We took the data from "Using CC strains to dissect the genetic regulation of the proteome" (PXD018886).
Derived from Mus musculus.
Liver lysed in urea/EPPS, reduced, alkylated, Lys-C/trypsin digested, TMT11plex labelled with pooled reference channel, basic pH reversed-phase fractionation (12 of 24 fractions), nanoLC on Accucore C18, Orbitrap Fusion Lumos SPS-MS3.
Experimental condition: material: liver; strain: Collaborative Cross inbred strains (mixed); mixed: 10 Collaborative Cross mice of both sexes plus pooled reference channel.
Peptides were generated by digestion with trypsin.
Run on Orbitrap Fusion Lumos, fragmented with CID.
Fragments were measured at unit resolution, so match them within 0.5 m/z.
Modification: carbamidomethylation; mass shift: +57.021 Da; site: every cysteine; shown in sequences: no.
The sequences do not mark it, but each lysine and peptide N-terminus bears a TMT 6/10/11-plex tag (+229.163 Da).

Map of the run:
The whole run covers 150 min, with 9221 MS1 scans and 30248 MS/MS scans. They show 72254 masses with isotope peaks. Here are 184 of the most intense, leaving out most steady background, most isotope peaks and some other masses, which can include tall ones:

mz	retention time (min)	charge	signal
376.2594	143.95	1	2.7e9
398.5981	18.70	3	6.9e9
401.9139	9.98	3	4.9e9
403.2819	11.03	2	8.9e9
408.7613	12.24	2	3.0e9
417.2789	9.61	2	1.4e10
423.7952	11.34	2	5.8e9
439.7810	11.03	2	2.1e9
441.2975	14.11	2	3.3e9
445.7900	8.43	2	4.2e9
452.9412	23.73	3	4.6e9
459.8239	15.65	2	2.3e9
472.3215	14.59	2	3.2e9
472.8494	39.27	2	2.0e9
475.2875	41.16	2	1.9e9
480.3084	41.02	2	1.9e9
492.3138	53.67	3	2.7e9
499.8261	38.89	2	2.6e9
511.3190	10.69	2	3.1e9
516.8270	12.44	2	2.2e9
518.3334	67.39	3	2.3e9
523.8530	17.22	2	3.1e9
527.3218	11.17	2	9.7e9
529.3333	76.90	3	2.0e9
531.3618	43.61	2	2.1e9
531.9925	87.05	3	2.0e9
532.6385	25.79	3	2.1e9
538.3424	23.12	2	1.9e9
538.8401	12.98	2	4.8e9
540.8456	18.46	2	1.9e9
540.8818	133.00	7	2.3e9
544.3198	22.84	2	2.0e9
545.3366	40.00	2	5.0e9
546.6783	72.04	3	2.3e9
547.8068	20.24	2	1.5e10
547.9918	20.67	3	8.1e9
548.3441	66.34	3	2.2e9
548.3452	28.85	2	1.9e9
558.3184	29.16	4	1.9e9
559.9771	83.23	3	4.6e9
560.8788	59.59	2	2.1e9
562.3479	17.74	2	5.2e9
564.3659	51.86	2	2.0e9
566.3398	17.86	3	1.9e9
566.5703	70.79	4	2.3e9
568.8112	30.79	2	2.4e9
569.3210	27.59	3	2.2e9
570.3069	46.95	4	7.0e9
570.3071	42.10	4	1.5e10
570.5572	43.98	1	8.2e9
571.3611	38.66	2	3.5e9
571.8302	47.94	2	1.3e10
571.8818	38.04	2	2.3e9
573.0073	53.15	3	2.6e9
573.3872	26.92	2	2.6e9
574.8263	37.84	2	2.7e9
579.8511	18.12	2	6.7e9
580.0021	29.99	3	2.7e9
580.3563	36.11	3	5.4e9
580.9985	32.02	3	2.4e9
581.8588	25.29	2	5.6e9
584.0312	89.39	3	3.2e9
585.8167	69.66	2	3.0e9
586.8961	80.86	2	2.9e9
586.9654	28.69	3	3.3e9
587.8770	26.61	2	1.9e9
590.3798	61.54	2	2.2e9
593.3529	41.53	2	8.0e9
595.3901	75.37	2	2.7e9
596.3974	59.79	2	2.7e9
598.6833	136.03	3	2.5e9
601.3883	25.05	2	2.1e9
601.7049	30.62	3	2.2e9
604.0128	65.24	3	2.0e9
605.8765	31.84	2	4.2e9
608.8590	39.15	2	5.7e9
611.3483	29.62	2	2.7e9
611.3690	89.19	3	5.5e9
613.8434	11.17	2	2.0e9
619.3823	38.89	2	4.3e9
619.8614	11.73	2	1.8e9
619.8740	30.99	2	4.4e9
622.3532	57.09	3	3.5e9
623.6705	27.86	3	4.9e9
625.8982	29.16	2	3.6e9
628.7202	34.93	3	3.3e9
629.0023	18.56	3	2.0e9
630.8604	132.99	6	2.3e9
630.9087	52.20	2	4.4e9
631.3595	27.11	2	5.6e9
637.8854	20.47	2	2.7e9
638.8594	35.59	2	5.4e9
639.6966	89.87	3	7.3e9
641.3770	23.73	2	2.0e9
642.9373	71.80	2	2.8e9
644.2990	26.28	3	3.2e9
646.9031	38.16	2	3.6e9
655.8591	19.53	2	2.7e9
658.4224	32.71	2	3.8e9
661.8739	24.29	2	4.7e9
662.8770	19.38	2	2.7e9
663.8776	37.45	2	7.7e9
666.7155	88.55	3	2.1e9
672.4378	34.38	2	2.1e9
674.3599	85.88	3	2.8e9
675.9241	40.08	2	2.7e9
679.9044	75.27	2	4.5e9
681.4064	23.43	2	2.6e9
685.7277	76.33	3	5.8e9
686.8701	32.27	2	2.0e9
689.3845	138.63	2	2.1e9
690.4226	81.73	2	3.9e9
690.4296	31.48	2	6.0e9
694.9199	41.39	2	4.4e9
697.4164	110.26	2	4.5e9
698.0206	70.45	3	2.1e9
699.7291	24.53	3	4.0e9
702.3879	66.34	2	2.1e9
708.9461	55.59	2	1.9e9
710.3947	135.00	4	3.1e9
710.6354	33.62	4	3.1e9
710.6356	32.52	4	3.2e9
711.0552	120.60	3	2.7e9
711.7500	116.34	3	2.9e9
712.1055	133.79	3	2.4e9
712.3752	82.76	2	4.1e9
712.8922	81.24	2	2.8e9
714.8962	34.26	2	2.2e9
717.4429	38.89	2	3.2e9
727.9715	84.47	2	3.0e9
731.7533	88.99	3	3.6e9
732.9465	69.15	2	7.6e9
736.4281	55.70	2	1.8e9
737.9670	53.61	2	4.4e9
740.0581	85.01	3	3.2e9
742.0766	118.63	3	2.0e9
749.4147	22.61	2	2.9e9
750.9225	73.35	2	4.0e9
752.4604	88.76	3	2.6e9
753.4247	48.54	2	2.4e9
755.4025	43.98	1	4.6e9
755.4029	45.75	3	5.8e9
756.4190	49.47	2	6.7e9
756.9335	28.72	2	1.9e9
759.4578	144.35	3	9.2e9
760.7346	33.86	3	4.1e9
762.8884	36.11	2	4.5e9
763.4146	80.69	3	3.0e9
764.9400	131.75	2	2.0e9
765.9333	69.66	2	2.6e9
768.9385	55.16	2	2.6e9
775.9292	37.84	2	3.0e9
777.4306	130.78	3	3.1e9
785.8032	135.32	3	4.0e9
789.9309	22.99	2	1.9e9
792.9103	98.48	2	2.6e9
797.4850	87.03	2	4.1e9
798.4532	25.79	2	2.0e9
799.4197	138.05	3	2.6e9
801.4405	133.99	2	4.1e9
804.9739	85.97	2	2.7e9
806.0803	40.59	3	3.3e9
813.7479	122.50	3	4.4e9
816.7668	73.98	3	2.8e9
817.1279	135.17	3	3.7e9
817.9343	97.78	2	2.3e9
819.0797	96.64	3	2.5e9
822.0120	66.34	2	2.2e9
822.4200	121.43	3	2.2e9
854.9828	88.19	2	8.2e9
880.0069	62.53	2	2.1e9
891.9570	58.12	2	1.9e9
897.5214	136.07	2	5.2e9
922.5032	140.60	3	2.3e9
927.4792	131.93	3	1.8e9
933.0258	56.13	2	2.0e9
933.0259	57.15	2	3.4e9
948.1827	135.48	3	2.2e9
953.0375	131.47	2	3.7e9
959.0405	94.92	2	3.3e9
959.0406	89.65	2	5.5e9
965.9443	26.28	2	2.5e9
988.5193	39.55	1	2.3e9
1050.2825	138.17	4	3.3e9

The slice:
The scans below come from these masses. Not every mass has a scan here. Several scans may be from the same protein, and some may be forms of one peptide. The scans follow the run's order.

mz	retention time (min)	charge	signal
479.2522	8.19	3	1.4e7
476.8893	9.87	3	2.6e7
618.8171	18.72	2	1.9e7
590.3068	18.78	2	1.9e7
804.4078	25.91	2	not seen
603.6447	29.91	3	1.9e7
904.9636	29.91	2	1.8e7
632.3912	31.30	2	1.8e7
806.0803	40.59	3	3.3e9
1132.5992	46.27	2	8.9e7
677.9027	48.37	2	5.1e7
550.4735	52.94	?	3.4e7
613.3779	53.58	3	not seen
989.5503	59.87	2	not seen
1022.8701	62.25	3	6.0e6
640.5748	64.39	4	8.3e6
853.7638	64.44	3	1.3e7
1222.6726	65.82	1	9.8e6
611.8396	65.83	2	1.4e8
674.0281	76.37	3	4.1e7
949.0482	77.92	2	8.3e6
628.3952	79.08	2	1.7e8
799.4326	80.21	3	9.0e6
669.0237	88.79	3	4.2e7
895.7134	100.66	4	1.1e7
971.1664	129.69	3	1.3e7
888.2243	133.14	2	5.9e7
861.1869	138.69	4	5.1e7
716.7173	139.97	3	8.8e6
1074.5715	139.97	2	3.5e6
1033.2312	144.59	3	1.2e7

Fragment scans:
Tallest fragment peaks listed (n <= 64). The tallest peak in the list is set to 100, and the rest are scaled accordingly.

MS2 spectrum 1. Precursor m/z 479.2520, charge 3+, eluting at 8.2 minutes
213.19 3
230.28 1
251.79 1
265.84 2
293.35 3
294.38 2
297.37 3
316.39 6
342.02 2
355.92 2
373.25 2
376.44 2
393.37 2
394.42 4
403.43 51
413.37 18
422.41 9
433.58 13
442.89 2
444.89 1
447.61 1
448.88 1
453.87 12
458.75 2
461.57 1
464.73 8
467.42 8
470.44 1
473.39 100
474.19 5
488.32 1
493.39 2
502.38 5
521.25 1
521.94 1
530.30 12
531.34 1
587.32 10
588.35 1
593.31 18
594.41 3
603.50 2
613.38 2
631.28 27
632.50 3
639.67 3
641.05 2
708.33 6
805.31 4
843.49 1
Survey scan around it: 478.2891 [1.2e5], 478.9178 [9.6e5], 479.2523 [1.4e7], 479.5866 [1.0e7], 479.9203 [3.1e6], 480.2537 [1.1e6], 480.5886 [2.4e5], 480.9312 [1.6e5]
Fragment matches:
* 593.31 = y(3)+ +CGK
* 297.37 = y(3)++
* 708.33 = y(4)+ +D
* 805.31 = y(5)+ +P
* 403.43 = y(5)++
* 453.87 = y(6)++ +T
* 530.30 = b(2)+ +YH
* 265.84 = b(2)++
* 631.28 = b(3)+ +T
* 316.39 = b(3)++
* 422.41 = b(5)++ +PD
* 413.37 = b(5)-H2O++
* 493.39 = b(6)-H2O++
* 473.39 = precursor-H2O+++
* 531.34 = b(2)+ 13C
* 594.41 = y(3)+ 13C
Possible sequences:
* YHTPDCGK, 99%
Protein: Betaine--homocysteine S-methyltransferase 1 (Bhmt, O35490)

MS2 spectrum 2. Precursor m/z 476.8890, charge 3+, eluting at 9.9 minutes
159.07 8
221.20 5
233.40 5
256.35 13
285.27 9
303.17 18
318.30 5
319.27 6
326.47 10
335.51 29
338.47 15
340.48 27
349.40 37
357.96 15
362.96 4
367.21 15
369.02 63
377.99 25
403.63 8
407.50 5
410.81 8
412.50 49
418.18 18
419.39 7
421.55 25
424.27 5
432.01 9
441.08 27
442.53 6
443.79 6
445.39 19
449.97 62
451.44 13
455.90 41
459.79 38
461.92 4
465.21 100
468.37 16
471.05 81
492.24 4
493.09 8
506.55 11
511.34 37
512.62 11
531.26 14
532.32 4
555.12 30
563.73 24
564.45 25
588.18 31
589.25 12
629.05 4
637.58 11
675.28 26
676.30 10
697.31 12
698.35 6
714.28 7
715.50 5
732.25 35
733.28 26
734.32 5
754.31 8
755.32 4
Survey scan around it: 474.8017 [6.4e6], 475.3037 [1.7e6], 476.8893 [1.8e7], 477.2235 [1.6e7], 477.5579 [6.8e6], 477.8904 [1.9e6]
Fragment matches:
* 303.17 = y(2)+ +M[Oxidation]H
* 418.18 = y(3)+ +D
* 531.26 = y(4)+ +L
* 588.18 = y(5)+ +G
* 675.28 = y(6)+ +S
* 338.47 = y(6)++
* 732.25 = y(7)+ +G
* 459.79 = y(8)++ +W
* 367.21 = b(1)+ +H
* 424.27 = b(2)+ +G
* 511.34 = b(3)+ +S
* 256.35 = b(3)++
* 697.31 = b(4)+ +W
* 349.40 = b(4)++
* 754.31 = b(5)+ +G
* 377.99 = b(5)++
* 421.55 = b(6)++ +S
* 449.97 = b(7)++ +G
* 506.55 = b(8)++ +L
* 563.73 = b(9)++ +D
* 637.58 = b(10)++ +M[Oxidation]
* 714.28 = y(7)-H2O+
* 471.05 = precursor-H2O+++
* 159.07 = imm. W
* 532.32 = y(4)+ 13C
* 589.25 = y(5)+ 13C
* 676.30 = y(6)+ 13C
* 698.35 = b(4)+ 13C
* 755.32 = b(5)+ 13C
Possible sequences:
* HGSWGSGLDM[Oxidation]H, 99%
Protein: Betaine--homocysteine S-methyltransferase 1 (Bhmt, O35490)

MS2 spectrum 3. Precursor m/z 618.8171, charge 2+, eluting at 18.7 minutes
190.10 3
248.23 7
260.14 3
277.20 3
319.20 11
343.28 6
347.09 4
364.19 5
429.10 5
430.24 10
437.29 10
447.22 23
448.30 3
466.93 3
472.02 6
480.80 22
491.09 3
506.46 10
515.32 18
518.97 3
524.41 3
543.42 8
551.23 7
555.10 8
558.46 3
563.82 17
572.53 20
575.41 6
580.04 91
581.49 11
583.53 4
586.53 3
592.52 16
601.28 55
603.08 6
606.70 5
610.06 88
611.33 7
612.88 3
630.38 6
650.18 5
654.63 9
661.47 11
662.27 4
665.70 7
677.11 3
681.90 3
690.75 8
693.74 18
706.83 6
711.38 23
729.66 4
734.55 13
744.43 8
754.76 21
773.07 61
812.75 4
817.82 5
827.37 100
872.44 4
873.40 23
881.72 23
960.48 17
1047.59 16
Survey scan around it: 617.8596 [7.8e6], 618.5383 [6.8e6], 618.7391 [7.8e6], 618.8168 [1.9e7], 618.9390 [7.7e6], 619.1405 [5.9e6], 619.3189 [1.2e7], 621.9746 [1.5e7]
Fragment matches:
* 190.10 = y(2)+ +NG
* 277.20 = y(3)+ +S
* 364.19 = y(4)+ +S
* 343.28 = b(1)+ +I
* 430.24 = b(2)+ +S
* 543.42 = b(3)+ +L
* 630.38 = b(4)+ +S
* 744.43 = b(5)+ +N
* 873.40 = b(6)+ +E
* 960.48 = b(7)+ +S
* 1047.59 = b(8)+ +S
* 260.14 = y(3)-NH3+
* 347.09 = y(4)-NH3+
* 677.11 = y(7)-NH3+
* 515.32 = a(3)+
* 610.06 = precursor-H2O++
Possible sequences:
* ISLSNESSNG, 99%
Protein: Glycogen phosphorylase, liver form (Pygl, Q9ET01)

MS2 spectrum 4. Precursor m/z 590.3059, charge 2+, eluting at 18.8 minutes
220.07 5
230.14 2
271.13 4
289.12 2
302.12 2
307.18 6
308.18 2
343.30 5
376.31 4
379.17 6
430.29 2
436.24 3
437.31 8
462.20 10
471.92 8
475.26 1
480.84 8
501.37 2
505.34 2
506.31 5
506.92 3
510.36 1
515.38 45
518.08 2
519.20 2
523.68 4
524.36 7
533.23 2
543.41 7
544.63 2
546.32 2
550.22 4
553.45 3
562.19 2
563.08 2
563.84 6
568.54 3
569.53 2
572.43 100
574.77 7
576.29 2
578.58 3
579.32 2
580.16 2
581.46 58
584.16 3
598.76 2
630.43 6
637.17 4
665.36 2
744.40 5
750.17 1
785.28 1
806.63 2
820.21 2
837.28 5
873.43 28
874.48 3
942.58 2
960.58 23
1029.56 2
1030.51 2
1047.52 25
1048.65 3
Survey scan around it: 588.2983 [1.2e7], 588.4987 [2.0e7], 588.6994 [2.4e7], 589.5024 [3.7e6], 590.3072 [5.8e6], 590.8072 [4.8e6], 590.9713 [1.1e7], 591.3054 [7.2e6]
Relative to scan 3, the neutral mass is about 57.02 Da lighter. Shared peaks include that scan's b(1)+, b(3)+, b(4)+, b(5)+, b(6)+, b(7)+ and b(8)+. Shifted by that mass: that scan's y(3)+ to 220.07 (y(2)+ here), y(4)+ to 307.18 (y(3)+ here).
Fragment matches:
* 220.07 = y(2)+ +SN
* 307.18 = y(3)+ +S
* 436.24 = y(4)+ +E
* 550.22 = y(5)+ +N
* 637.17 = y(6)+ +S
* 837.28 = y(8)+ +SL
* 343.30 = b(1)+ +I
* 543.41 = b(3)+ +SL
* 630.43 = b(4)+ +S
* 744.40 = b(5)+ +N
* 873.43 = b(6)+ +E
* 960.58 = b(7)+ +S
* 1047.52 = b(8)+ +S
* 289.12 = y(3)-H2O+
* 942.58 = b(7)-H2O+
* 515.38 = a(3)+
* 581.46 = precursor-H2O++
* 874.48 = b(6)+ 13C
* 1048.65 = b(8)+ 13C
Possible sequences:
* ISLSNESSN, 99%
Protein: Glycogen phosphorylase, liver form (Pygl, Q9ET01)

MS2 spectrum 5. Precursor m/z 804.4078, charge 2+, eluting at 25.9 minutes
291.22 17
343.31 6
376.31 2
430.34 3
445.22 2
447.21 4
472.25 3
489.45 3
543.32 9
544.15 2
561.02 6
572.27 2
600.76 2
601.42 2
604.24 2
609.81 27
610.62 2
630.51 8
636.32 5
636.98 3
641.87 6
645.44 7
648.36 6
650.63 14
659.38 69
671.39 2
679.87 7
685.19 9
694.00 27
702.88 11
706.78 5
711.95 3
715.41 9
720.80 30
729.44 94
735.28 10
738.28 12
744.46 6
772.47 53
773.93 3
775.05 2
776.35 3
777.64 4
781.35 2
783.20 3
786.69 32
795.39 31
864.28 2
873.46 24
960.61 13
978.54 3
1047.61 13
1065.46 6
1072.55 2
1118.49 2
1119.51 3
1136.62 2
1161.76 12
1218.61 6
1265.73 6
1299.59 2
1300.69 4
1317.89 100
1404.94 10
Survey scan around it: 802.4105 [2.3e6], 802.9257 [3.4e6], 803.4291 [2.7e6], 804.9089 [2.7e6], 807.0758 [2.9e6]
Compared with scan 3, this peptide measures about 371.18 Da heavier. Shared peaks include scan 3's b(1)+, b(4)+, b(5)+, b(6)+, b(7)+ and b(8)+. Moved by the same mass: scan 3's y(3)+ to 648.36 (y(7)+ here), y(4)+ to 735.28 (y(8)+ here).
Fragment matches:
* 291.22 = y(3)+ +SAN
* 447.21 = y(5)+ +GV
* 648.36 = y(7)+ +SN
* 735.28 = y(8)+ +S
* 978.54 = y(10)+ +NE
* 1065.46 = y(11)+ +S
* 1265.73 = y(13)+ +SL
* 343.31 = b(1)+ +I
* 630.51 = b(4)+ +SLS
* 744.46 = b(5)+ +N
* 873.46 = b(6)+ +E
* 960.61 = b(7)+ +S
* 1047.61 = b(8)+ +S
* 1161.76 = b(9)+ +N
* 1218.61 = b(10)+ +G
* 1317.89 = b(11)+ +V
* 1404.94 = b(12)+ +S
* 1300.69 = b(11)-NH3+
* 543.32 = b(3)+ or y(6)-H2O+
* 795.39 = precursor-H2O++
Possible sequences:
* ISLSNESSNGVSAN, 99%
Protein: Glycogen phosphorylase, liver form (Pygl, Q9ET01)

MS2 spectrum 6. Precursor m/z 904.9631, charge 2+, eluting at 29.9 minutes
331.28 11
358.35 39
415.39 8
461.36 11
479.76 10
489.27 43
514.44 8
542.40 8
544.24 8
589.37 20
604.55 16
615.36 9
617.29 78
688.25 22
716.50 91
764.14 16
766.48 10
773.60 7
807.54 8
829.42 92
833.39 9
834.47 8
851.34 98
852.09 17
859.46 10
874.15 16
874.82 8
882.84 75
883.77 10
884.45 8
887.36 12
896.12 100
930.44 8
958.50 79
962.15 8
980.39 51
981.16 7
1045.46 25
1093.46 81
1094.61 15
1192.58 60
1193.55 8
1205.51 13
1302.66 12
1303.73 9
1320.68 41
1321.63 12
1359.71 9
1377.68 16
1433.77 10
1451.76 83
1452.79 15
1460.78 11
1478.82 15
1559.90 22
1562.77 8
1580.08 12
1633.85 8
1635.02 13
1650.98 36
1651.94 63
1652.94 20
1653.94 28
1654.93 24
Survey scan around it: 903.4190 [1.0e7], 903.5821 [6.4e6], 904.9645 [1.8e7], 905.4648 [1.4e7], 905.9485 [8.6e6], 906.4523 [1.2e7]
Fragment matches:
* 331.28 = y(3)+ +VGR
* 851.34 = y(8)+
* 980.39 = y(9)+ +E
* 1093.46 = y(10)+ +L
* 1192.58 = y(11)+ +V
* 1320.68 = y(12)+ +Q
* 1451.76 = y(13)+ +M
* 358.35 = b(1)+ +Q
* 489.27 = b(2)+ +M
* 617.29 = b(3)+ +Q
* 716.50 = b(4)+ +V
* 829.42 = b(5)+ +L
* 958.50 = b(6)+ +E
* 1045.46 = b(7)+ +S
* 1205.51 = b(8)+ +C
* 1377.68 = b(10)+ +TA
* 1478.82 = b(11)+ +T
* 833.39 = y(8)-H2O+
* 1302.66 = y(12)-H2O+
* 1359.71 = b(10)-H2O+
* 1460.78 = b(11)-H2O+
* 461.36 = a(2)+
* 589.37 = a(3)+
* 930.44 = a(6)+
* 896.12 = precursor-H2O++
* 1094.61 = y(10)+ 13C
* 1193.55 = y(11)+ 13C
* 1303.73 = y(12)-H2O+ 13C
* 1321.63 = y(12)+ 13C
* 1452.79 = y(13)+ 13C
Possible sequences:
* QMQVLESCTATVGR, 99%
Protein: Large ribosomal subunit protein uL2m (Mrpl2, Q9D773)

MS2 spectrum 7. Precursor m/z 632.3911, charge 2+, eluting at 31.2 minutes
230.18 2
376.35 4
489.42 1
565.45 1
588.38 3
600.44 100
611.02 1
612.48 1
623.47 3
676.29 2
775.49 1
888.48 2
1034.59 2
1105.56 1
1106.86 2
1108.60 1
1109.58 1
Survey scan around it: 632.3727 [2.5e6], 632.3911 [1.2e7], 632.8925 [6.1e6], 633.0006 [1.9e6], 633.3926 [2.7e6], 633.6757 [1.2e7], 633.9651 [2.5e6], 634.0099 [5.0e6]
Fragment matches:
* 376.35 = y(1)+ +K
* 489.42 = y(2)+ +L
* 588.38 = y(3)+ +V
* 676.29 = b(4)+
* 775.49 = b(5)+ +V
* 888.48 = b(6)+ +L
* 623.47 = precursor-H2O++
Possible sequences:
* PGEYVLK, 25%
* GM[Oxidation]LEVIK, 20%
* M[Oxidation]EVAVLK, 15%
* EM[Oxidation]AVVLK, 10%

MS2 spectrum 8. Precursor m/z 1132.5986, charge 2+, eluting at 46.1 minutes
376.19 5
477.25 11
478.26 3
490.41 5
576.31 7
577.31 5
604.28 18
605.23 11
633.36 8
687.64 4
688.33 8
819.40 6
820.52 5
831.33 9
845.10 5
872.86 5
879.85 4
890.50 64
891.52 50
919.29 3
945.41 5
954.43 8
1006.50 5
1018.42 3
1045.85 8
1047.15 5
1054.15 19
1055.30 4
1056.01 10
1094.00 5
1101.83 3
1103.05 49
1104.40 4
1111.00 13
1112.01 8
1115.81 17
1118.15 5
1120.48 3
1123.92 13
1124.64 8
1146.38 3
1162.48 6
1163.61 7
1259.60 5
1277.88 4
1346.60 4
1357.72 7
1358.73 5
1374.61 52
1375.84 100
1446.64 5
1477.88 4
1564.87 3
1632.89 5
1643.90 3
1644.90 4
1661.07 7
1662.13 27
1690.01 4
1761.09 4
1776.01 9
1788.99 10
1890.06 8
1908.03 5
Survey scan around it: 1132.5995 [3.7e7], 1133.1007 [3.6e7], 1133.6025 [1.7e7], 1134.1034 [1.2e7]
Fragment matches:
* 376.19 = y(1)+ +K
* 477.25 = y(2)+ +T
* 633.36 = y(4)+ +GV
* 819.40 = y(5)+ +W
* 890.50 = y(6)+ +A
* 831.33 = y(13)++
* 604.28 = b(3)+ +PYN
* 919.29 = b(6)+ +PSM
* 1006.50 = b(7)+ +S
* 1162.48 = b(8)+ +R
* 1259.60 = b(9)+ +P
* 1374.61 = b(10)+ +D
* 688.33 = b(10)++
* 1643.90 = y(13)-NH3+
* 1357.72 = b(10)-NH3+
* 1346.60 = a(10)+
* 478.26 = y(2)+ 13C
* 1358.73 = b(10)-NH3+ 13C
Possible sequences:
* PYNPSMSRPDAWGVTK, 99%
Protein: Betaine--homocysteine S-methyltransferase 1 (Bhmt, O35490)

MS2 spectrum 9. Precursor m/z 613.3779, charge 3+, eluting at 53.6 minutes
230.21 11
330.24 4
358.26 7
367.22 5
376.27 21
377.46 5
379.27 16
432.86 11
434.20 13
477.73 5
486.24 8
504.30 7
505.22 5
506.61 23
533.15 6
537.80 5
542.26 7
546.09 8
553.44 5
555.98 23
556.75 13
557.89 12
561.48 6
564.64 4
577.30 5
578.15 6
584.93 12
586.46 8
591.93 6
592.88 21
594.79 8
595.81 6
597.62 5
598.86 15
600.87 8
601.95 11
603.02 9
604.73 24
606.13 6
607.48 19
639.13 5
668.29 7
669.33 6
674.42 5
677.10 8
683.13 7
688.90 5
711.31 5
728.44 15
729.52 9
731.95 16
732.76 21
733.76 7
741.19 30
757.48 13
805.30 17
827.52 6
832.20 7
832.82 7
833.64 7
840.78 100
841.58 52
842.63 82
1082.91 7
Fragment matches:
* 376.27 = y(1)+ +K
* 432.86 = y(3)++ +MK
* 506.61 = y(4)++ +F
* 555.98 = y(5)++ +V
* 677.10 = y(7)++ +LE
* 741.19 = y(8)++ +Q
* 486.24 = b(2)+ +QQ
* 728.44 = b(4)+ +LE
* 827.52 = b(5)+ +V
* 553.44 = b(7)++ +FM
* 330.24 = a(1)+
* 731.95 = b(8)++ or y(8)-H2O++
* 607.48 = precursor-H2O+++
* 377.46 = y(1)+ 13C
* 729.52 = b(4)+ 13C
Possible sequences:
* QQLEVFMKK, 99%
Protein: Betaine--homocysteine S-methyltransferase 1 (Bhmt, O35490)

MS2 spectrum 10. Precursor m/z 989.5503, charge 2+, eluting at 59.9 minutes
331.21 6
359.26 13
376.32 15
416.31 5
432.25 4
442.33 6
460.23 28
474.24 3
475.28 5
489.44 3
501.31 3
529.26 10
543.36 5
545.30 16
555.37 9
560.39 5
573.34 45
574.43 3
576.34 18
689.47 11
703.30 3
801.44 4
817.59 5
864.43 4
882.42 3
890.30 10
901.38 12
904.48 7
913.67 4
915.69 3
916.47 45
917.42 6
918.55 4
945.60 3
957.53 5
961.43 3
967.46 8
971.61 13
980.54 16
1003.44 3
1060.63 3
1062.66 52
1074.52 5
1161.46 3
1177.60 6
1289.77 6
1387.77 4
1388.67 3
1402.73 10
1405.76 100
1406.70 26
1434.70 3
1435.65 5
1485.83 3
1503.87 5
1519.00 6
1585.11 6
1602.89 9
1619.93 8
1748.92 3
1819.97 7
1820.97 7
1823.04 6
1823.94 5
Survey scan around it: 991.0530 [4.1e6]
Fragment matches:
* 376.32 = y(1)+ +K
* 475.28 = y(2)+ +V
* 576.34 = y(3)+ +T
* 689.47 = y(4)+ +I
* 817.59 = y(5)+ +Q
* 904.48 = y(6)+ +S
* 1062.66 = y(8)+ +SA
* 1177.60 = y(9)+ +D
* 1405.76 = y(11)+ +PM
* 703.30 = y(11)++
* 1619.93 = y(13)+ +TI
* 359.26 = b(1)+ +E
* 460.23 = b(2)+ +T
* 573.34 = b(3)+ +I
* 801.44 = b(5)+ +PM
* 916.47 = b(6)+ +D
* 1003.44 = b(7)+ +S
* 1074.52 = b(8)+ +A
* 1161.46 = b(9)+ +S
* 1289.77 = b(10)+ +Q
* 1402.73 = b(11)+ +I
* 1503.87 = b(12)+ +T
* 957.53 = y(7)-H2O+
* 1387.77 = y(11)-H2O+
* 442.33 = b(2)-H2O+
* 555.37 = b(3)-H2O+
* 1485.83 = b(12)-H2O+
* 331.21 = a(1)+
* 432.25 = a(2)+
* 545.30 = a(3)+
* 1602.89 = b(13)+ or y(13)-NH3+
* 980.54 = precursor-H2O++
* 574.43 = b(3)+ 13C
* 917.42 = b(6)+ 13C
* 1406.70 = y(11)+ 13C
Possible sequences:
* ETIPMDSASQITVK, 99%
Protein: Ubiquitin carboxyl-terminal hydrolase 16 (Usp16, Q99LG0)

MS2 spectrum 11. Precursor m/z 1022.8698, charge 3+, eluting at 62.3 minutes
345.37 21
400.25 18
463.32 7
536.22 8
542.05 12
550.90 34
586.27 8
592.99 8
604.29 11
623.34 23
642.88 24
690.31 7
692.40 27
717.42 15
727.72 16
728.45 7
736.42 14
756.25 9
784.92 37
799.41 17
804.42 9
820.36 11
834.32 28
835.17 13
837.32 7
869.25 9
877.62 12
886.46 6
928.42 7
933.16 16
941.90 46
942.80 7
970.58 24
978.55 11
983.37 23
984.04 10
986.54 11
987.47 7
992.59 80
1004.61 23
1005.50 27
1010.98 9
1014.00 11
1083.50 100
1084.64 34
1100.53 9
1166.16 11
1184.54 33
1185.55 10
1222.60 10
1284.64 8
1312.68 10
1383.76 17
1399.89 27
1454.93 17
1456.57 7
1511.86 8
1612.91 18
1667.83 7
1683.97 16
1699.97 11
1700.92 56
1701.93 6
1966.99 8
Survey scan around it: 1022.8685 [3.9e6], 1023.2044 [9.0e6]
Fragment matches:
* 536.22 = y(2)+ +CK
* 623.34 = y(3)+ +S
* 736.42 = y(4)+ +L
* 986.54 = y(6)+ +SY
* 1083.50 = y(7)+ +P
* 1184.54 = y(8)+ +T
* 592.99 = y(8)++
* 1312.68 = y(9)+ +Q
* 1399.89 = y(10)+ +S
* 1612.91 = y(13)+ +GGV
* 1683.97 = y(14)+ +A
* 799.41 = b(5)+
* 400.25 = b(5)++
* 928.42 = b(6)+ +E
* 1100.53 = b(8)+ +GD
* 550.90 = b(8)++
* 586.27 = b(9)++ +A
* 1284.64 = b(10)+ +L
* 642.88 = b(10)++
* 1383.76 = b(11)+ +V
* 692.40 = b(11)++
* 1454.93 = b(12)+ +A
* 727.72 = b(12)++
* 1511.86 = b(13)+ +G
* 756.25 = b(13)++
* 784.92 = b(14)++ +G
* 1667.83 = b(15)+ +V
* 941.90 = b(17)++ +SQ
* 992.59 = b(18)++ +T
* 1166.16 = b(21)++ +PSY
* 1222.60 = b(22)++ +L
* 869.25 = b(16)-H2O++
* 933.16 = b(17)-H2O++
* 987.47 = y(6)+ 13C
* 1185.55 = y(8)+ 13C
Possible sequences:
* RQVADEGDALVAGGVSQTPSYLSCK, 99%
Protein: Betaine--homocysteine S-methyltransferase 1 (Bhmt, O35490)

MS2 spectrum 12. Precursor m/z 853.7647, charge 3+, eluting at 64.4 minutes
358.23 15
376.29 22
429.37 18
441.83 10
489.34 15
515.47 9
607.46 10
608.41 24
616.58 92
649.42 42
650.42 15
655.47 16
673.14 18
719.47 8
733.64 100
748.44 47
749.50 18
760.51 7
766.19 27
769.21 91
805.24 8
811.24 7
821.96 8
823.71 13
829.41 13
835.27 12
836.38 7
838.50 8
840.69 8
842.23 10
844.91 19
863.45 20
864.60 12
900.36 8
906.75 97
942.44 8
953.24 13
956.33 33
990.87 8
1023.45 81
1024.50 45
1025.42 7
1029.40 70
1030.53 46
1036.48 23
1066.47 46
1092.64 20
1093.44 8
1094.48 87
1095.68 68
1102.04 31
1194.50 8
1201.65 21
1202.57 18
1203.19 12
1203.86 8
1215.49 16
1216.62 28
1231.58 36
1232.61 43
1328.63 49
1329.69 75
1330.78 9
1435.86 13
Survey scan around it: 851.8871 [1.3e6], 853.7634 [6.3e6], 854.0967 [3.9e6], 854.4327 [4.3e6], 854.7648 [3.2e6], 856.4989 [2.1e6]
Fragment matches:
* 376.29 = y(1)+ +K
* 489.34 = y(2)+ +L
* 649.42 = y(3)+ +C
* 748.44 = y(4)+ +V
* 863.45 = y(5)+ +D
* 1023.45 = y(6)+ +C
* 1094.48 = y(7)+ +A
* 1231.58 = y(8)+ +H
* 616.58 = y(8)++
* 766.19 = y(10)++ +WL
* 953.24 = y(14)++
* 1066.47 = y(16)++ +PE
* 358.23 = b(1)+ +Q
* 429.37 = b(2)+ +A
* 655.47 = b(4)+ +PE
* 829.41 = b(6)+ +SS
* 900.36 = b(7)+ +A
* 1029.40 = b(8)+ +E
* 515.47 = b(8)++
* 1215.49 = b(9)+ +W
* 608.41 = b(9)++
* 1328.63 = b(10)+ +L
* 733.64 = b(11)++ +H
* 769.21 = b(12)++ +A
* 906.75 = b(14)++ +CD
* 956.33 = b(15)++ +V
* 811.24 = b(6)-H2O+
* 1092.64 = b(17)++ or y(17)-H2O++
* 650.42 = y(3)+ 13C
* 749.50 = y(4)+ 13C
* 864.60 = y(5)+ 13C
* 1024.50 = y(6)+ 13C
* 1030.53 = b(8)+ 13C
Possible sequences:
* QAPESSAEWLHACDVCLK, 99%
Protein: Neuroblastoma amplified sequence (Nbas, E9Q411)

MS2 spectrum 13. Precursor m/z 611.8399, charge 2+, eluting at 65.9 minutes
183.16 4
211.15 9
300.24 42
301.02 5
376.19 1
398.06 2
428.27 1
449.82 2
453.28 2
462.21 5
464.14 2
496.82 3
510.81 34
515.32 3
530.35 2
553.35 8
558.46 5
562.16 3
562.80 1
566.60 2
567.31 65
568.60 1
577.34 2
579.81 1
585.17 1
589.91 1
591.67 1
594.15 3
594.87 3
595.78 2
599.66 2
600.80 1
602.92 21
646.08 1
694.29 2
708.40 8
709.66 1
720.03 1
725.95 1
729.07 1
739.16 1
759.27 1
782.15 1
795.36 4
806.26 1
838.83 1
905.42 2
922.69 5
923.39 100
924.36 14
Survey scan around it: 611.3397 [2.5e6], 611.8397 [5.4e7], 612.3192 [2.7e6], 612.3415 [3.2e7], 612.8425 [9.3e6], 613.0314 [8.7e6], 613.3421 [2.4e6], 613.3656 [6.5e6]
Fragment matches:
* 300.24 = y(3)+ +PLA
* 515.32 = y(5)+ +SQ
* 577.34 = b(3)+ +AYL
* 708.40 = b(4)+ +M
* 795.36 = b(5)+ +S
* 923.39 = b(6)+ +Q
* 602.92 = precursor-H2O++
* 924.36 = b(6)+ 13C
Possible sequences:
* AYLMSQPLA, 99%
Protein: Betaine--homocysteine S-methyltransferase 1 (Bhmt, O35490)

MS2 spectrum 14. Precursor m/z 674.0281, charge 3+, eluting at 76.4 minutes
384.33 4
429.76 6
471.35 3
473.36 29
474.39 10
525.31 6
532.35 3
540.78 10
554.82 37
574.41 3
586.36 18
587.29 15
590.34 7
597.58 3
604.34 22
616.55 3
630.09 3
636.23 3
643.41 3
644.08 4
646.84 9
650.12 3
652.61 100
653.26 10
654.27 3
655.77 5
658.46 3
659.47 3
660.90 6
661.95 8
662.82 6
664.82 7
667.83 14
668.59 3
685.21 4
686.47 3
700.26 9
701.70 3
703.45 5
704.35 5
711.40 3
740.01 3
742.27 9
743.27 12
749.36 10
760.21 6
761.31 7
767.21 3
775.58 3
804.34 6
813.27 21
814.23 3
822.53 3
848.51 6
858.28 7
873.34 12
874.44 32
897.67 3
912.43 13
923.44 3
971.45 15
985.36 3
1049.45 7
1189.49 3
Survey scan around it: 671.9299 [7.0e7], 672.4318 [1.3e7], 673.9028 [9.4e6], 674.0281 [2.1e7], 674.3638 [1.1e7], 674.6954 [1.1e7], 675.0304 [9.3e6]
Fragment matches:
* 700.26 = y(5)+
* 813.27 = y(6)+ +I
* 912.43 = y(7)+ +V
* 1049.45 = y(8)+ +H
* 525.31 = y(8)++
* 471.35 = b(2)+ +QL
* 971.45 = b(6)+
* 554.82 = b(7)++ +H
* 604.34 = b(8)++ +V
* 660.90 = b(9)++ +I
* 711.40 = b(10)++ +T
* 923.44 = b(13)++ +M[Oxidation]YN
* 652.61 = y(10)-H2O++ or b(9)-NH3++
* 814.23 = y(6)+ 13C
Possible sequences:
* QLLNCLHVITM[Oxidation]YNR, 99%
Protein: Glycogen phosphorylase, liver form (Pygl, Q9ET01)

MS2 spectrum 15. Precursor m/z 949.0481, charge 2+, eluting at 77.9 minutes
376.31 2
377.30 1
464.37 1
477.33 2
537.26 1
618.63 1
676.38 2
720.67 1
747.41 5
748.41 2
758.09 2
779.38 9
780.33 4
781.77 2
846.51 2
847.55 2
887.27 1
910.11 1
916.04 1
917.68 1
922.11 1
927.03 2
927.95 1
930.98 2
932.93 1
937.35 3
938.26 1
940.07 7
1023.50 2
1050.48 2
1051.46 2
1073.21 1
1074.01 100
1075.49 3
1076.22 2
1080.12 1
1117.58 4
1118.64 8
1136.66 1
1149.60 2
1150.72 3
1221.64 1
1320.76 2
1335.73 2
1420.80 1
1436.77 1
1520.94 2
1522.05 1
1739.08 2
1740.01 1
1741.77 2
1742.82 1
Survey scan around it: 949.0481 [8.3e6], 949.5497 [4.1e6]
Fragment matches:
* 376.31 = y(1)+ +K
* 477.33 = y(2)+ +T
* 676.38 = y(4)+ +AQ
* 747.41 = y(5)+ +A
* 846.51 = y(6)+ +V
* 1117.58 = y(9)+ +GTL
* 779.38 = b(5)+
* 937.35 = b(7)+ +GT
* 1050.48 = b(8)+ +L
* 1149.60 = b(9)+ +V
* 748.41 = y(5)+ 13C
* 780.33 = b(5)+ 13C
* 938.26 = b(7)+ 13C
Possible sequences:
* FSLSDGTLVAAQTK isolated at M+1, 99%
Protein: Nuclear receptor coactivator 2 (Ncoa2, Q61026)

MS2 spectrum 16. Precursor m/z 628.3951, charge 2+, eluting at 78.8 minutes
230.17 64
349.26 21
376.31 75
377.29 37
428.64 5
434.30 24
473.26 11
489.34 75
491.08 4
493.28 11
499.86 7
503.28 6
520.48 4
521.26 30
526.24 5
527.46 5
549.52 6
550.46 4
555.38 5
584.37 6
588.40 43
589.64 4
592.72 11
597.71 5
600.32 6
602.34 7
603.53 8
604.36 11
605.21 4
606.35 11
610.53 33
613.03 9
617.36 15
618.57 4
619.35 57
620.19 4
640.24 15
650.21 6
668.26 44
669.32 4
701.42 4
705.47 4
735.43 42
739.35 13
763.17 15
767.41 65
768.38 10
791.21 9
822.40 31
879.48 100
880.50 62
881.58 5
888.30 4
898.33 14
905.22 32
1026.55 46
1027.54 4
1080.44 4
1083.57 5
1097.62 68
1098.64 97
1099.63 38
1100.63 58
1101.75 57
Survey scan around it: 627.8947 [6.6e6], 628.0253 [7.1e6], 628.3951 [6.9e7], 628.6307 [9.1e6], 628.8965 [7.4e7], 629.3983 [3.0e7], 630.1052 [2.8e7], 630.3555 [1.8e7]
Fragment matches:
* 376.31 = y(1)+ +K
* 489.34 = y(2)+ +L
* 588.40 = y(3)+ +V
* 735.43 = y(4)+ +F
* 822.40 = y(5)+ +S
* 879.48 = y(6)+ +G
* 434.30 = b(2)+ +FG
* 521.26 = b(3)+ +S
* 668.26 = b(4)+ +F
* 767.41 = b(5)+ +V
* 503.28 = b(3)-H2O+
* 349.26 = a(1)+
* 493.28 = a(3)+
* 619.35 = precursor-H2O++
* 669.32 = b(4)+ 13C
* 768.38 = b(5)+ 13C
Possible sequences:
* FGSFVLK, 99%
Protein: Uridine 5'-monophosphate synthase (Umps, P13439)

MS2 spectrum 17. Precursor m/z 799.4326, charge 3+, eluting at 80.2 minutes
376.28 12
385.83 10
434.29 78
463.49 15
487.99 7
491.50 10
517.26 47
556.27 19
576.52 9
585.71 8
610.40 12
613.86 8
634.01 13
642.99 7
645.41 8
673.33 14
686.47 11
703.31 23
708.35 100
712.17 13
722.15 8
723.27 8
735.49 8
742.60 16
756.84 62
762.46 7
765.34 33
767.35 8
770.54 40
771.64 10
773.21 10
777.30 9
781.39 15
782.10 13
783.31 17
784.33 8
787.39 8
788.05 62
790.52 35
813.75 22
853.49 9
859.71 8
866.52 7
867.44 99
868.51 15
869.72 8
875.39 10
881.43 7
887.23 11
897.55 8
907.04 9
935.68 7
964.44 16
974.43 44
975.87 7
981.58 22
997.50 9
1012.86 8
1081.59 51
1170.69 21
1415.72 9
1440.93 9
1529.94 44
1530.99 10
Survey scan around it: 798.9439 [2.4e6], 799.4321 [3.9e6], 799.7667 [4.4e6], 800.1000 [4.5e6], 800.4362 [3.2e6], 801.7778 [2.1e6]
Fragment matches:
* 376.28 = y(1)+ +K
* 463.49 = y(2)+ +S
* 576.52 = y(3)+ +L
* 673.33 = y(4)+ +P
* 770.54 = y(5)+ +P
* 385.83 = y(5)++
* 867.44 = y(6)+ +P
* 434.29 = y(6)++
* 981.58 = y(7)+ +N
* 491.50 = y(7)++
* 613.86 = y(9)++ +NM
* 712.17 = y(11)++ +PV
* 645.41 = b(4)+
* 974.43 = b(7)+ +QNS
* 487.99 = b(7)++
* 1170.69 = b(9)+ +PV
* 585.71 = b(9)++
* 642.99 = b(10)++ +N
* 1415.72 = b(11)+ +M
* 708.35 = b(11)++
* 1529.94 = b(12)+ +N
* 765.34 = b(12)++
* 813.75 = b(13)++ +P
* 634.01 = b(10)-H2O++
* 853.49 = b(14)-H2O++
* 771.64 = y(5)+ 13C
* 868.51 = y(6)+ 13C
* 1530.99 = b(12)+ 13C
Possible sequences:
* MGNLQNSPVNMNPPPLSK, 99%
Protein: Nuclear receptor coactivator 2 (Ncoa2, Q61026)

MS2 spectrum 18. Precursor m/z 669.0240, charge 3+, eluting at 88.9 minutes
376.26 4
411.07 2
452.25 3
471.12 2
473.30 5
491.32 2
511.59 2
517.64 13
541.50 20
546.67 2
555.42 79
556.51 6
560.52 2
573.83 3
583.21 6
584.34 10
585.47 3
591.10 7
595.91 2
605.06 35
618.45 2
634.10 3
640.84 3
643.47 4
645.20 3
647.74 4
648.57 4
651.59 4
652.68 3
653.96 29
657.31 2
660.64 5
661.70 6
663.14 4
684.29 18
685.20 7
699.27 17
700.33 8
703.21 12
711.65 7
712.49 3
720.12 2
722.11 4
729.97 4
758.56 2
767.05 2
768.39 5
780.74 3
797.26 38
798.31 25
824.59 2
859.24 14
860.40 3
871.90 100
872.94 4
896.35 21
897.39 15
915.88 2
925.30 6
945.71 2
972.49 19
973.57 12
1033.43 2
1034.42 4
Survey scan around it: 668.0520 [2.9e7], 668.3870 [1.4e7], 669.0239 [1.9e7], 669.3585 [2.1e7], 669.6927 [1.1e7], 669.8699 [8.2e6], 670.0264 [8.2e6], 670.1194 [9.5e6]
Fragment matches:
* 452.25 = y(3)+ +YNR
* 583.21 = y(4)+ +M
* 684.29 = y(5)+ +T
* 797.26 = y(6)+ +I
* 896.35 = y(7)+ +V
* 1033.43 = y(8)+ +H
* 517.64 = y(8)++
* 573.83 = y(9)++ +L
* 653.96 = y(10)++ +C
* 584.34 = b(3)+ +QLL
* 699.27 = b(4)+ +N[Deamidated]
* 972.49 = b(6)+ +CL
* 555.42 = b(7)++ +H
* 605.06 = b(8)++ +V
* 915.88 = b(13)++
* 859.24 = b(5)+ or b(12)++
* 585.47 = b(3)+ 13C
* 685.20 = y(5)+ 13C
* 700.33 = b(4)+ 13C
* 798.31 = y(6)+ 13C
* 897.39 = y(7)+ 13C
* 973.57 = b(6)+ 13C
Possible sequences:
* QLLN[Deamidated]CLHVITMYNR, 95%
Protein: Glycogen phosphorylase, liver form (Pygl, Q9ET01)

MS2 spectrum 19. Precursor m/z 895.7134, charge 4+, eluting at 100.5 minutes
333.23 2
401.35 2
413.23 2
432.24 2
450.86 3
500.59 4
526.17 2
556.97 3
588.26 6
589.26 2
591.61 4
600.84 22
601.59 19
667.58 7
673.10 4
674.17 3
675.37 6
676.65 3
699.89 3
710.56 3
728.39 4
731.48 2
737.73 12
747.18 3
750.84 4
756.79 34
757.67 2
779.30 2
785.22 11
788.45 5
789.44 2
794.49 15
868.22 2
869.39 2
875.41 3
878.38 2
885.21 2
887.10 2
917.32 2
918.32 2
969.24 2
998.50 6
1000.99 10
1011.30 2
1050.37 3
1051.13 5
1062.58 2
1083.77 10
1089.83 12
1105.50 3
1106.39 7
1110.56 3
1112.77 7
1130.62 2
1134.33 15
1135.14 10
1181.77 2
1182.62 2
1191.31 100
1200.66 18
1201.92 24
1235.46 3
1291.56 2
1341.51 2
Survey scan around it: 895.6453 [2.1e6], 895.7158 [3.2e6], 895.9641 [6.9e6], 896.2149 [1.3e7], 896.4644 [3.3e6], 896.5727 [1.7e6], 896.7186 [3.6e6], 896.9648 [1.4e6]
Fragment matches:
* 333.23 = y(3)+ +SAR
* 432.24 = y(4)+ +V
* 588.26 = y(6)+ +GV
* 675.37 = y(7)+ +S
* 788.45 = y(8)+ +L
* 1200.66 = y(12)+
* 1191.31 = y(23)++
* 450.86 = b(6)++
* 1112.77 = b(8)+ +VL
* 556.97 = b(8)++
* 710.56 = b(11)++ +SYG
* 1000.99 = b(16)++
* 1105.50 = b(18)++ +PL
* 737.73 = b(18)+++
* 1134.33 = b(19)++ +G
* 756.79 = b(19)+++
* 794.49 = y(23)+++ or b(20)+++
* 589.26 = y(6)+ 13C
* 789.44 = y(8)+ 13C
Possible sequences:
* EAYHAVVLSYGAEDHQPLGIPGEELSGVVSAR, 99%
Protein: NADPH:adrenodoxin oxidoreductase, mitochondrial (Fdxr, Q6PG98)

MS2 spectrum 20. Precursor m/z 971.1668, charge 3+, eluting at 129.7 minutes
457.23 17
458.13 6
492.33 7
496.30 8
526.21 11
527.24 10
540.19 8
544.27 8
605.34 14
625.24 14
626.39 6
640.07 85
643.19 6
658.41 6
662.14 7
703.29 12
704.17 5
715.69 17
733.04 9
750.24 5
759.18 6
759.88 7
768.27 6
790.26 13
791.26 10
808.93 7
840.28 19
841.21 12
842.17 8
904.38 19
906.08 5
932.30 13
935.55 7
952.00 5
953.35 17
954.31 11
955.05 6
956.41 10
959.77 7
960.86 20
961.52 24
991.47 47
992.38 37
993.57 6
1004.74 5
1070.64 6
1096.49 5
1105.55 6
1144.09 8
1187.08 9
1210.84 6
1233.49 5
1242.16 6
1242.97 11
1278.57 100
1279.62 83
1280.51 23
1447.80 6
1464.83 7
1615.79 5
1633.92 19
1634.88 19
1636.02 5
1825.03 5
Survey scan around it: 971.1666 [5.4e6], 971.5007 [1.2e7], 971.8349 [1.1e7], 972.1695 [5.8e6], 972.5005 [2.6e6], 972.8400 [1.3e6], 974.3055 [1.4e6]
Fragment matches:
* 540.19 = y(4)+
* 703.29 = y(5)+ +Y
* 840.28 = y(6)+ +H
* 953.35 = y(7)+ +I
* 1278.57 = y(10)+ +PEV
* 640.07 = y(10)++
* 1464.83 = y(12)+ +SV
* 733.04 = y(12)++
* 960.86 = y(16)++
* 1004.74 = y(17)++ +S
* 1210.84 = y(21)++
* 492.33 = b(2)+ +YV
* 605.34 = b(3)+ +L
* 662.14 = b(4)+ +G
* 904.38 = b(6)+ +QN
* 991.47 = b(7)+ +S
* 1447.80 = b(11)+
* 1633.92 = b(13)+ +SV
* 1187.08 = b(19)++
* 935.55 = y(7)-H2O+
* 952.00 = y(16)-H2O++
* 1070.64 = b(8)-H2O+
* 1615.79 = b(13)-H2O+
* 790.26 = b(5)+ or y(13)++
* 704.17 = y(5)+ 13C
* 841.21 = y(6)+ 13C
* 954.31 = y(7)+ 13C
* 992.38 = b(7)+ 13C
* 1279.62 = y(10)+ 13C
* 1634.88 = b(13)+ 13C
Possible sequences:
* YVLGQNSPPFDSVPEVIHYYTTR, 99%
Protein: SH2 domain-containing adapter protein B (Shb, Q6PD21)

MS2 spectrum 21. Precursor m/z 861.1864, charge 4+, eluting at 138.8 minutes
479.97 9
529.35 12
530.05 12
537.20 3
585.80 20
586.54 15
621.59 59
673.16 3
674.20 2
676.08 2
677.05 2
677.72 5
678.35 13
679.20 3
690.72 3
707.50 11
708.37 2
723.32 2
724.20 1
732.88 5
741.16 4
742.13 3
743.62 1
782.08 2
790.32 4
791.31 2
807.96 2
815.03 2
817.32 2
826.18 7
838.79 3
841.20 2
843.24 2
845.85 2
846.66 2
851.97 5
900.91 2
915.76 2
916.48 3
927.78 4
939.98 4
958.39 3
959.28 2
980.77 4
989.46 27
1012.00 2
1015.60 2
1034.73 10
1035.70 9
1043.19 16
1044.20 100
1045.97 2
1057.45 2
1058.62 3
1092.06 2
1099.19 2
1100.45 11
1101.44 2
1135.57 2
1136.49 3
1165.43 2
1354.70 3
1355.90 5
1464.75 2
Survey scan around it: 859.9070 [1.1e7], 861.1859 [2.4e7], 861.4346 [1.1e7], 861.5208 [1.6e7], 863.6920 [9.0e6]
Fragment matches:
* 537.20 = y(4)+
* 707.50 = y(12)++
* 1043.19 = y(18)++
* 1100.45 = y(19)++ +L
* 958.39 = b(6)+
* 479.97 = b(6)++
* 1057.45 = b(7)+ +V
* 529.35 = b(7)++
* 585.80 = b(8)++ +L
* 621.59 = b(9)++ +A
* 1354.70 = b(10)+ +L
* 1034.73 = y(18)-H2O++
* 959.28 = b(6)+ 13C
Possible sequences:
* WVDTQVVLALPYDTPVPGYMNNTVNTM[Oxidation]R isolated at M+2, 35%
* WVDTQVVLALPYDTPVPGYM[Oxidation]NNTVNTMR isolated at M+2, 20%
* WVDTQVVLALPYDTPVPGYMNN[Deamidated]TVNTM[Oxidation]R isolated at M+1, 15%
* WVDTQVVLALPYDTPVP[Oxidation]GYMNNTVNTMR isolated at M+2, 5%
Protein: Glycogen phosphorylase, liver form (Pygl, Q9ET01), if the peptide is right

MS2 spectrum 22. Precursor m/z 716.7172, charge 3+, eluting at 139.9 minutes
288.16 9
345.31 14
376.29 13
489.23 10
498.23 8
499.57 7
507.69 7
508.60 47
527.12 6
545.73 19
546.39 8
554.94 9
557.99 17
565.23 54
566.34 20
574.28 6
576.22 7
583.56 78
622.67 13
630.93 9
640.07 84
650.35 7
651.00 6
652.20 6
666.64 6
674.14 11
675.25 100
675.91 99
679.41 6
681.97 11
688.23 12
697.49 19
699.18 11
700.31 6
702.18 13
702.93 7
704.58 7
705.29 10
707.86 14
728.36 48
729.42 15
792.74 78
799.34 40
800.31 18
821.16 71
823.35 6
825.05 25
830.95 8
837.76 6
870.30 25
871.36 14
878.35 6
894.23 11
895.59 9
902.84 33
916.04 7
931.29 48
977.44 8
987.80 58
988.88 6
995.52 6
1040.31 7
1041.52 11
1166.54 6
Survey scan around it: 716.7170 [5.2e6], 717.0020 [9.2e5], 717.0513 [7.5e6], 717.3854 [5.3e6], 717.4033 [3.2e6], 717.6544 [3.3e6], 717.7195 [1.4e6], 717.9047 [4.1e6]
Fragment matches:
* 288.16 = y(2)+ +IR
* 345.31 = y(3)+ +G
* 565.23 = y(5)+ +GY
* 728.36 = y(6)+ +Y
* 799.34 = y(7)+ +A
* 870.30 = y(8)+ +A
* 823.35 = b(5)+
* 894.23 = b(6)+ +A
* 995.52 = b(7)+ +T
* 554.94 = b(8)++ +L
* 583.56 = b(9)++ +G
* 640.07 = b(10)++ +L
* 675.25 = b(11)++ +A
* 792.74 = b(13)++ +AY
* 821.16 = b(14)++ +G
* 902.84 = b(15)++ +Y
* 931.29 = b(16)++ +G
* 987.80 = b(17)++ +I
* 977.44 = b(7)-H2O+
* 574.28 = b(9)-H2O++
* 630.93 = b(10)-H2O++
* 566.34 = y(5)+ 13C
* 729.42 = y(6)+ 13C
* 800.31 = y(7)+ 13C
* 871.36 = y(8)+ 13C
Possible sequences:
* FLDSMATLGLAAYGYGIR, 99%
Protein: Glycogen phosphorylase, liver form (Pygl, Q9ET01) (or a close relative)

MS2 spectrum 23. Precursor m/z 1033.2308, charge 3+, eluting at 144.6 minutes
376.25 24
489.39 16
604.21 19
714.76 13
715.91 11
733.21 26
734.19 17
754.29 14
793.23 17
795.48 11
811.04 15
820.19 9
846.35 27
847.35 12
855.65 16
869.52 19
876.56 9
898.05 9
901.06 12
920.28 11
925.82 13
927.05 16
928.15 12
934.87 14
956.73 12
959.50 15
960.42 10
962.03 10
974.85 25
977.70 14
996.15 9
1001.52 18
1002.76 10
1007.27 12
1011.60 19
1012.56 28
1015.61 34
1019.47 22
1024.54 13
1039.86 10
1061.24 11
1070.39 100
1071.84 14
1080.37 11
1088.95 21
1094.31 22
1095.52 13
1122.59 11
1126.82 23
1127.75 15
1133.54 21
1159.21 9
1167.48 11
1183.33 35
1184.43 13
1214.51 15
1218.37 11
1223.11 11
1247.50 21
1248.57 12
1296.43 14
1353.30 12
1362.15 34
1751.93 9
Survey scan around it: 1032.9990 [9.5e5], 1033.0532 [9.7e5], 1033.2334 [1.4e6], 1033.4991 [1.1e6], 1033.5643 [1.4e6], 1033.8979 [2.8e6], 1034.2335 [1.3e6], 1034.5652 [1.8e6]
Fragment matches:
* 376.25 = y(1)+ +K
* 489.39 = y(2)+ +L
* 604.21 = y(3)+ +D
* 733.21 = y(4)+ +E
* 846.35 = y(5)+ +L
* 959.50 = y(6)+ +L
* 1071.84 = y(17)++
* 754.29 = b(6)+
* 820.19 = b(14)++
* 1751.93 = b(15)+ +L
* 876.56 = b(15)++
* 927.05 = b(16)++ +T
* 1070.39 = b(19)++ +SQA
* 1126.82 = b(20)++ +L
* 1183.33 = b(21)++ +L
* 1247.50 = b(22)++ +E
* 1362.15 = b(24)++ +DL
* 811.04 = b(14)-H2O++
* 1061.24 = b(19)-H2O++
* 960.42 = y(6)+ 13C
Possible sequences:
* GPTGVITTTMTDSFLTSQALLEDLK, 90%
Protein: NADPH:adrenodoxin oxidoreductase, mitochondrial (Fdxr, Q6PG98)

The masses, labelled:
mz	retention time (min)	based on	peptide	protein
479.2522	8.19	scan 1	YHTPDCGK	Bhmt
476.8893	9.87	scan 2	HGSWGSGLDM[Oxidation]H	Bhmt
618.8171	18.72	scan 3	ISLSNESSNG	Pygl
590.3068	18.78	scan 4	ISLSNESSN	Pygl
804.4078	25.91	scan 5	ISLSNESSNGVSAN	Pygl
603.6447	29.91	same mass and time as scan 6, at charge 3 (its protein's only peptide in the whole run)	QMQVLESCTATVGR	Mrpl2 (rests on one peptide)
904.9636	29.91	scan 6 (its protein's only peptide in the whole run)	QMQVLESCTATVGR	Mrpl2 (rests on one peptide)
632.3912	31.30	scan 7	PGEYVLK (only a guess)	-
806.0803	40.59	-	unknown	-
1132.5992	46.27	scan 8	PYNPSMSRPDAWGVTK	Bhmt
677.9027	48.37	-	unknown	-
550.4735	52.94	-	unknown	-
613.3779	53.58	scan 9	QQLEVFMKK	Bhmt
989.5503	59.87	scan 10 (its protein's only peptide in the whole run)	ETIPMDSASQITVK	Usp16 (rests on one peptide)
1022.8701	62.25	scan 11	RQVADEGDALVAGGVSQTPSYLSCK	Bhmt
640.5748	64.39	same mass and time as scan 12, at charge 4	QAPESSAEWLHACDVCLK	Nbas
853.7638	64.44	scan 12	QAPESSAEWLHACDVCLK	Nbas
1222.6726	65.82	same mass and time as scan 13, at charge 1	AYLMSQPLA	Bhmt
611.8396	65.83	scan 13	AYLMSQPLA	Bhmt
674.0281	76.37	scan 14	QLLNCLHVITM[Oxidation]YNR	Pygl
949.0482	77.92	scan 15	FSLSDGTLVAAQTK isolated at M+1	Ncoa2
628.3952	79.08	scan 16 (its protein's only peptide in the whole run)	FGSFVLK	Umps (rests on one peptide)
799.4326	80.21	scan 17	MGNLQNSPVNMNPPPLSK	Ncoa2
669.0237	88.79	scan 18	QLLN[Deamidated]CLHVITMYNR	Pygl
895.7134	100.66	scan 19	EAYHAVVLSYGAEDHQPLGIPGEELSGVVSAR	Fdxr
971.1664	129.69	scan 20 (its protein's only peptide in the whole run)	YVLGQNSPPFDSVPEVIHYYTTR	Shb (rests on one peptide)
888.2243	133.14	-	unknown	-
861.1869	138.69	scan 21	WVDTQVVLALPYDTPVPGYMNNTVNTM[Oxidation]R isolated at M+2 (only a guess)	Pygl, if the peptide is right
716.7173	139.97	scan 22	FLDSMATLGLAAYGYGIR	Pygl (or a close relative)
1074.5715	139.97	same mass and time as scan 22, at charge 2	FLDSMATLGLAAYGYGIR	Pygl (or a close relative)
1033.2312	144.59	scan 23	GPTGVITTTMTDSFLTSQALLEDLK	Fdxr

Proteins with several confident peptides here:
- Scans 1, 2, 8, 9, 11 and 13: 6 peptides of Betaine--homocysteine S-methyltransferase 1 (Bhmt, O35490). These scans cover residues 108-132, 143-151, 242-258, 328-338 and 362-377 of its 407 residues.
- Scans 3, 4, 5, 14, 18 and 22: 5 peptides of Glycogen phosphorylase, liver form (Pygl, Q9ET01). These scans cover residues 144-161, 577-590 and 835-848 of its 850 residues. 1 of the peptides could also come from a close relative. Scan 21 may belong here too.
- Scans 15 and 17: 2 peptides of Nuclear receptor coactivator 2 (Ncoa2, Q61026). These scans cover residues 339-352 and 559-576 of its 1462 residues.
- Scans 19 and 23: 2 peptides of NADPH:adrenodoxin oxidoreductase, mitochondrial (Fdxr, Q6PG98). These scans cover residues 132-163 and 410-434 of its 499 residues.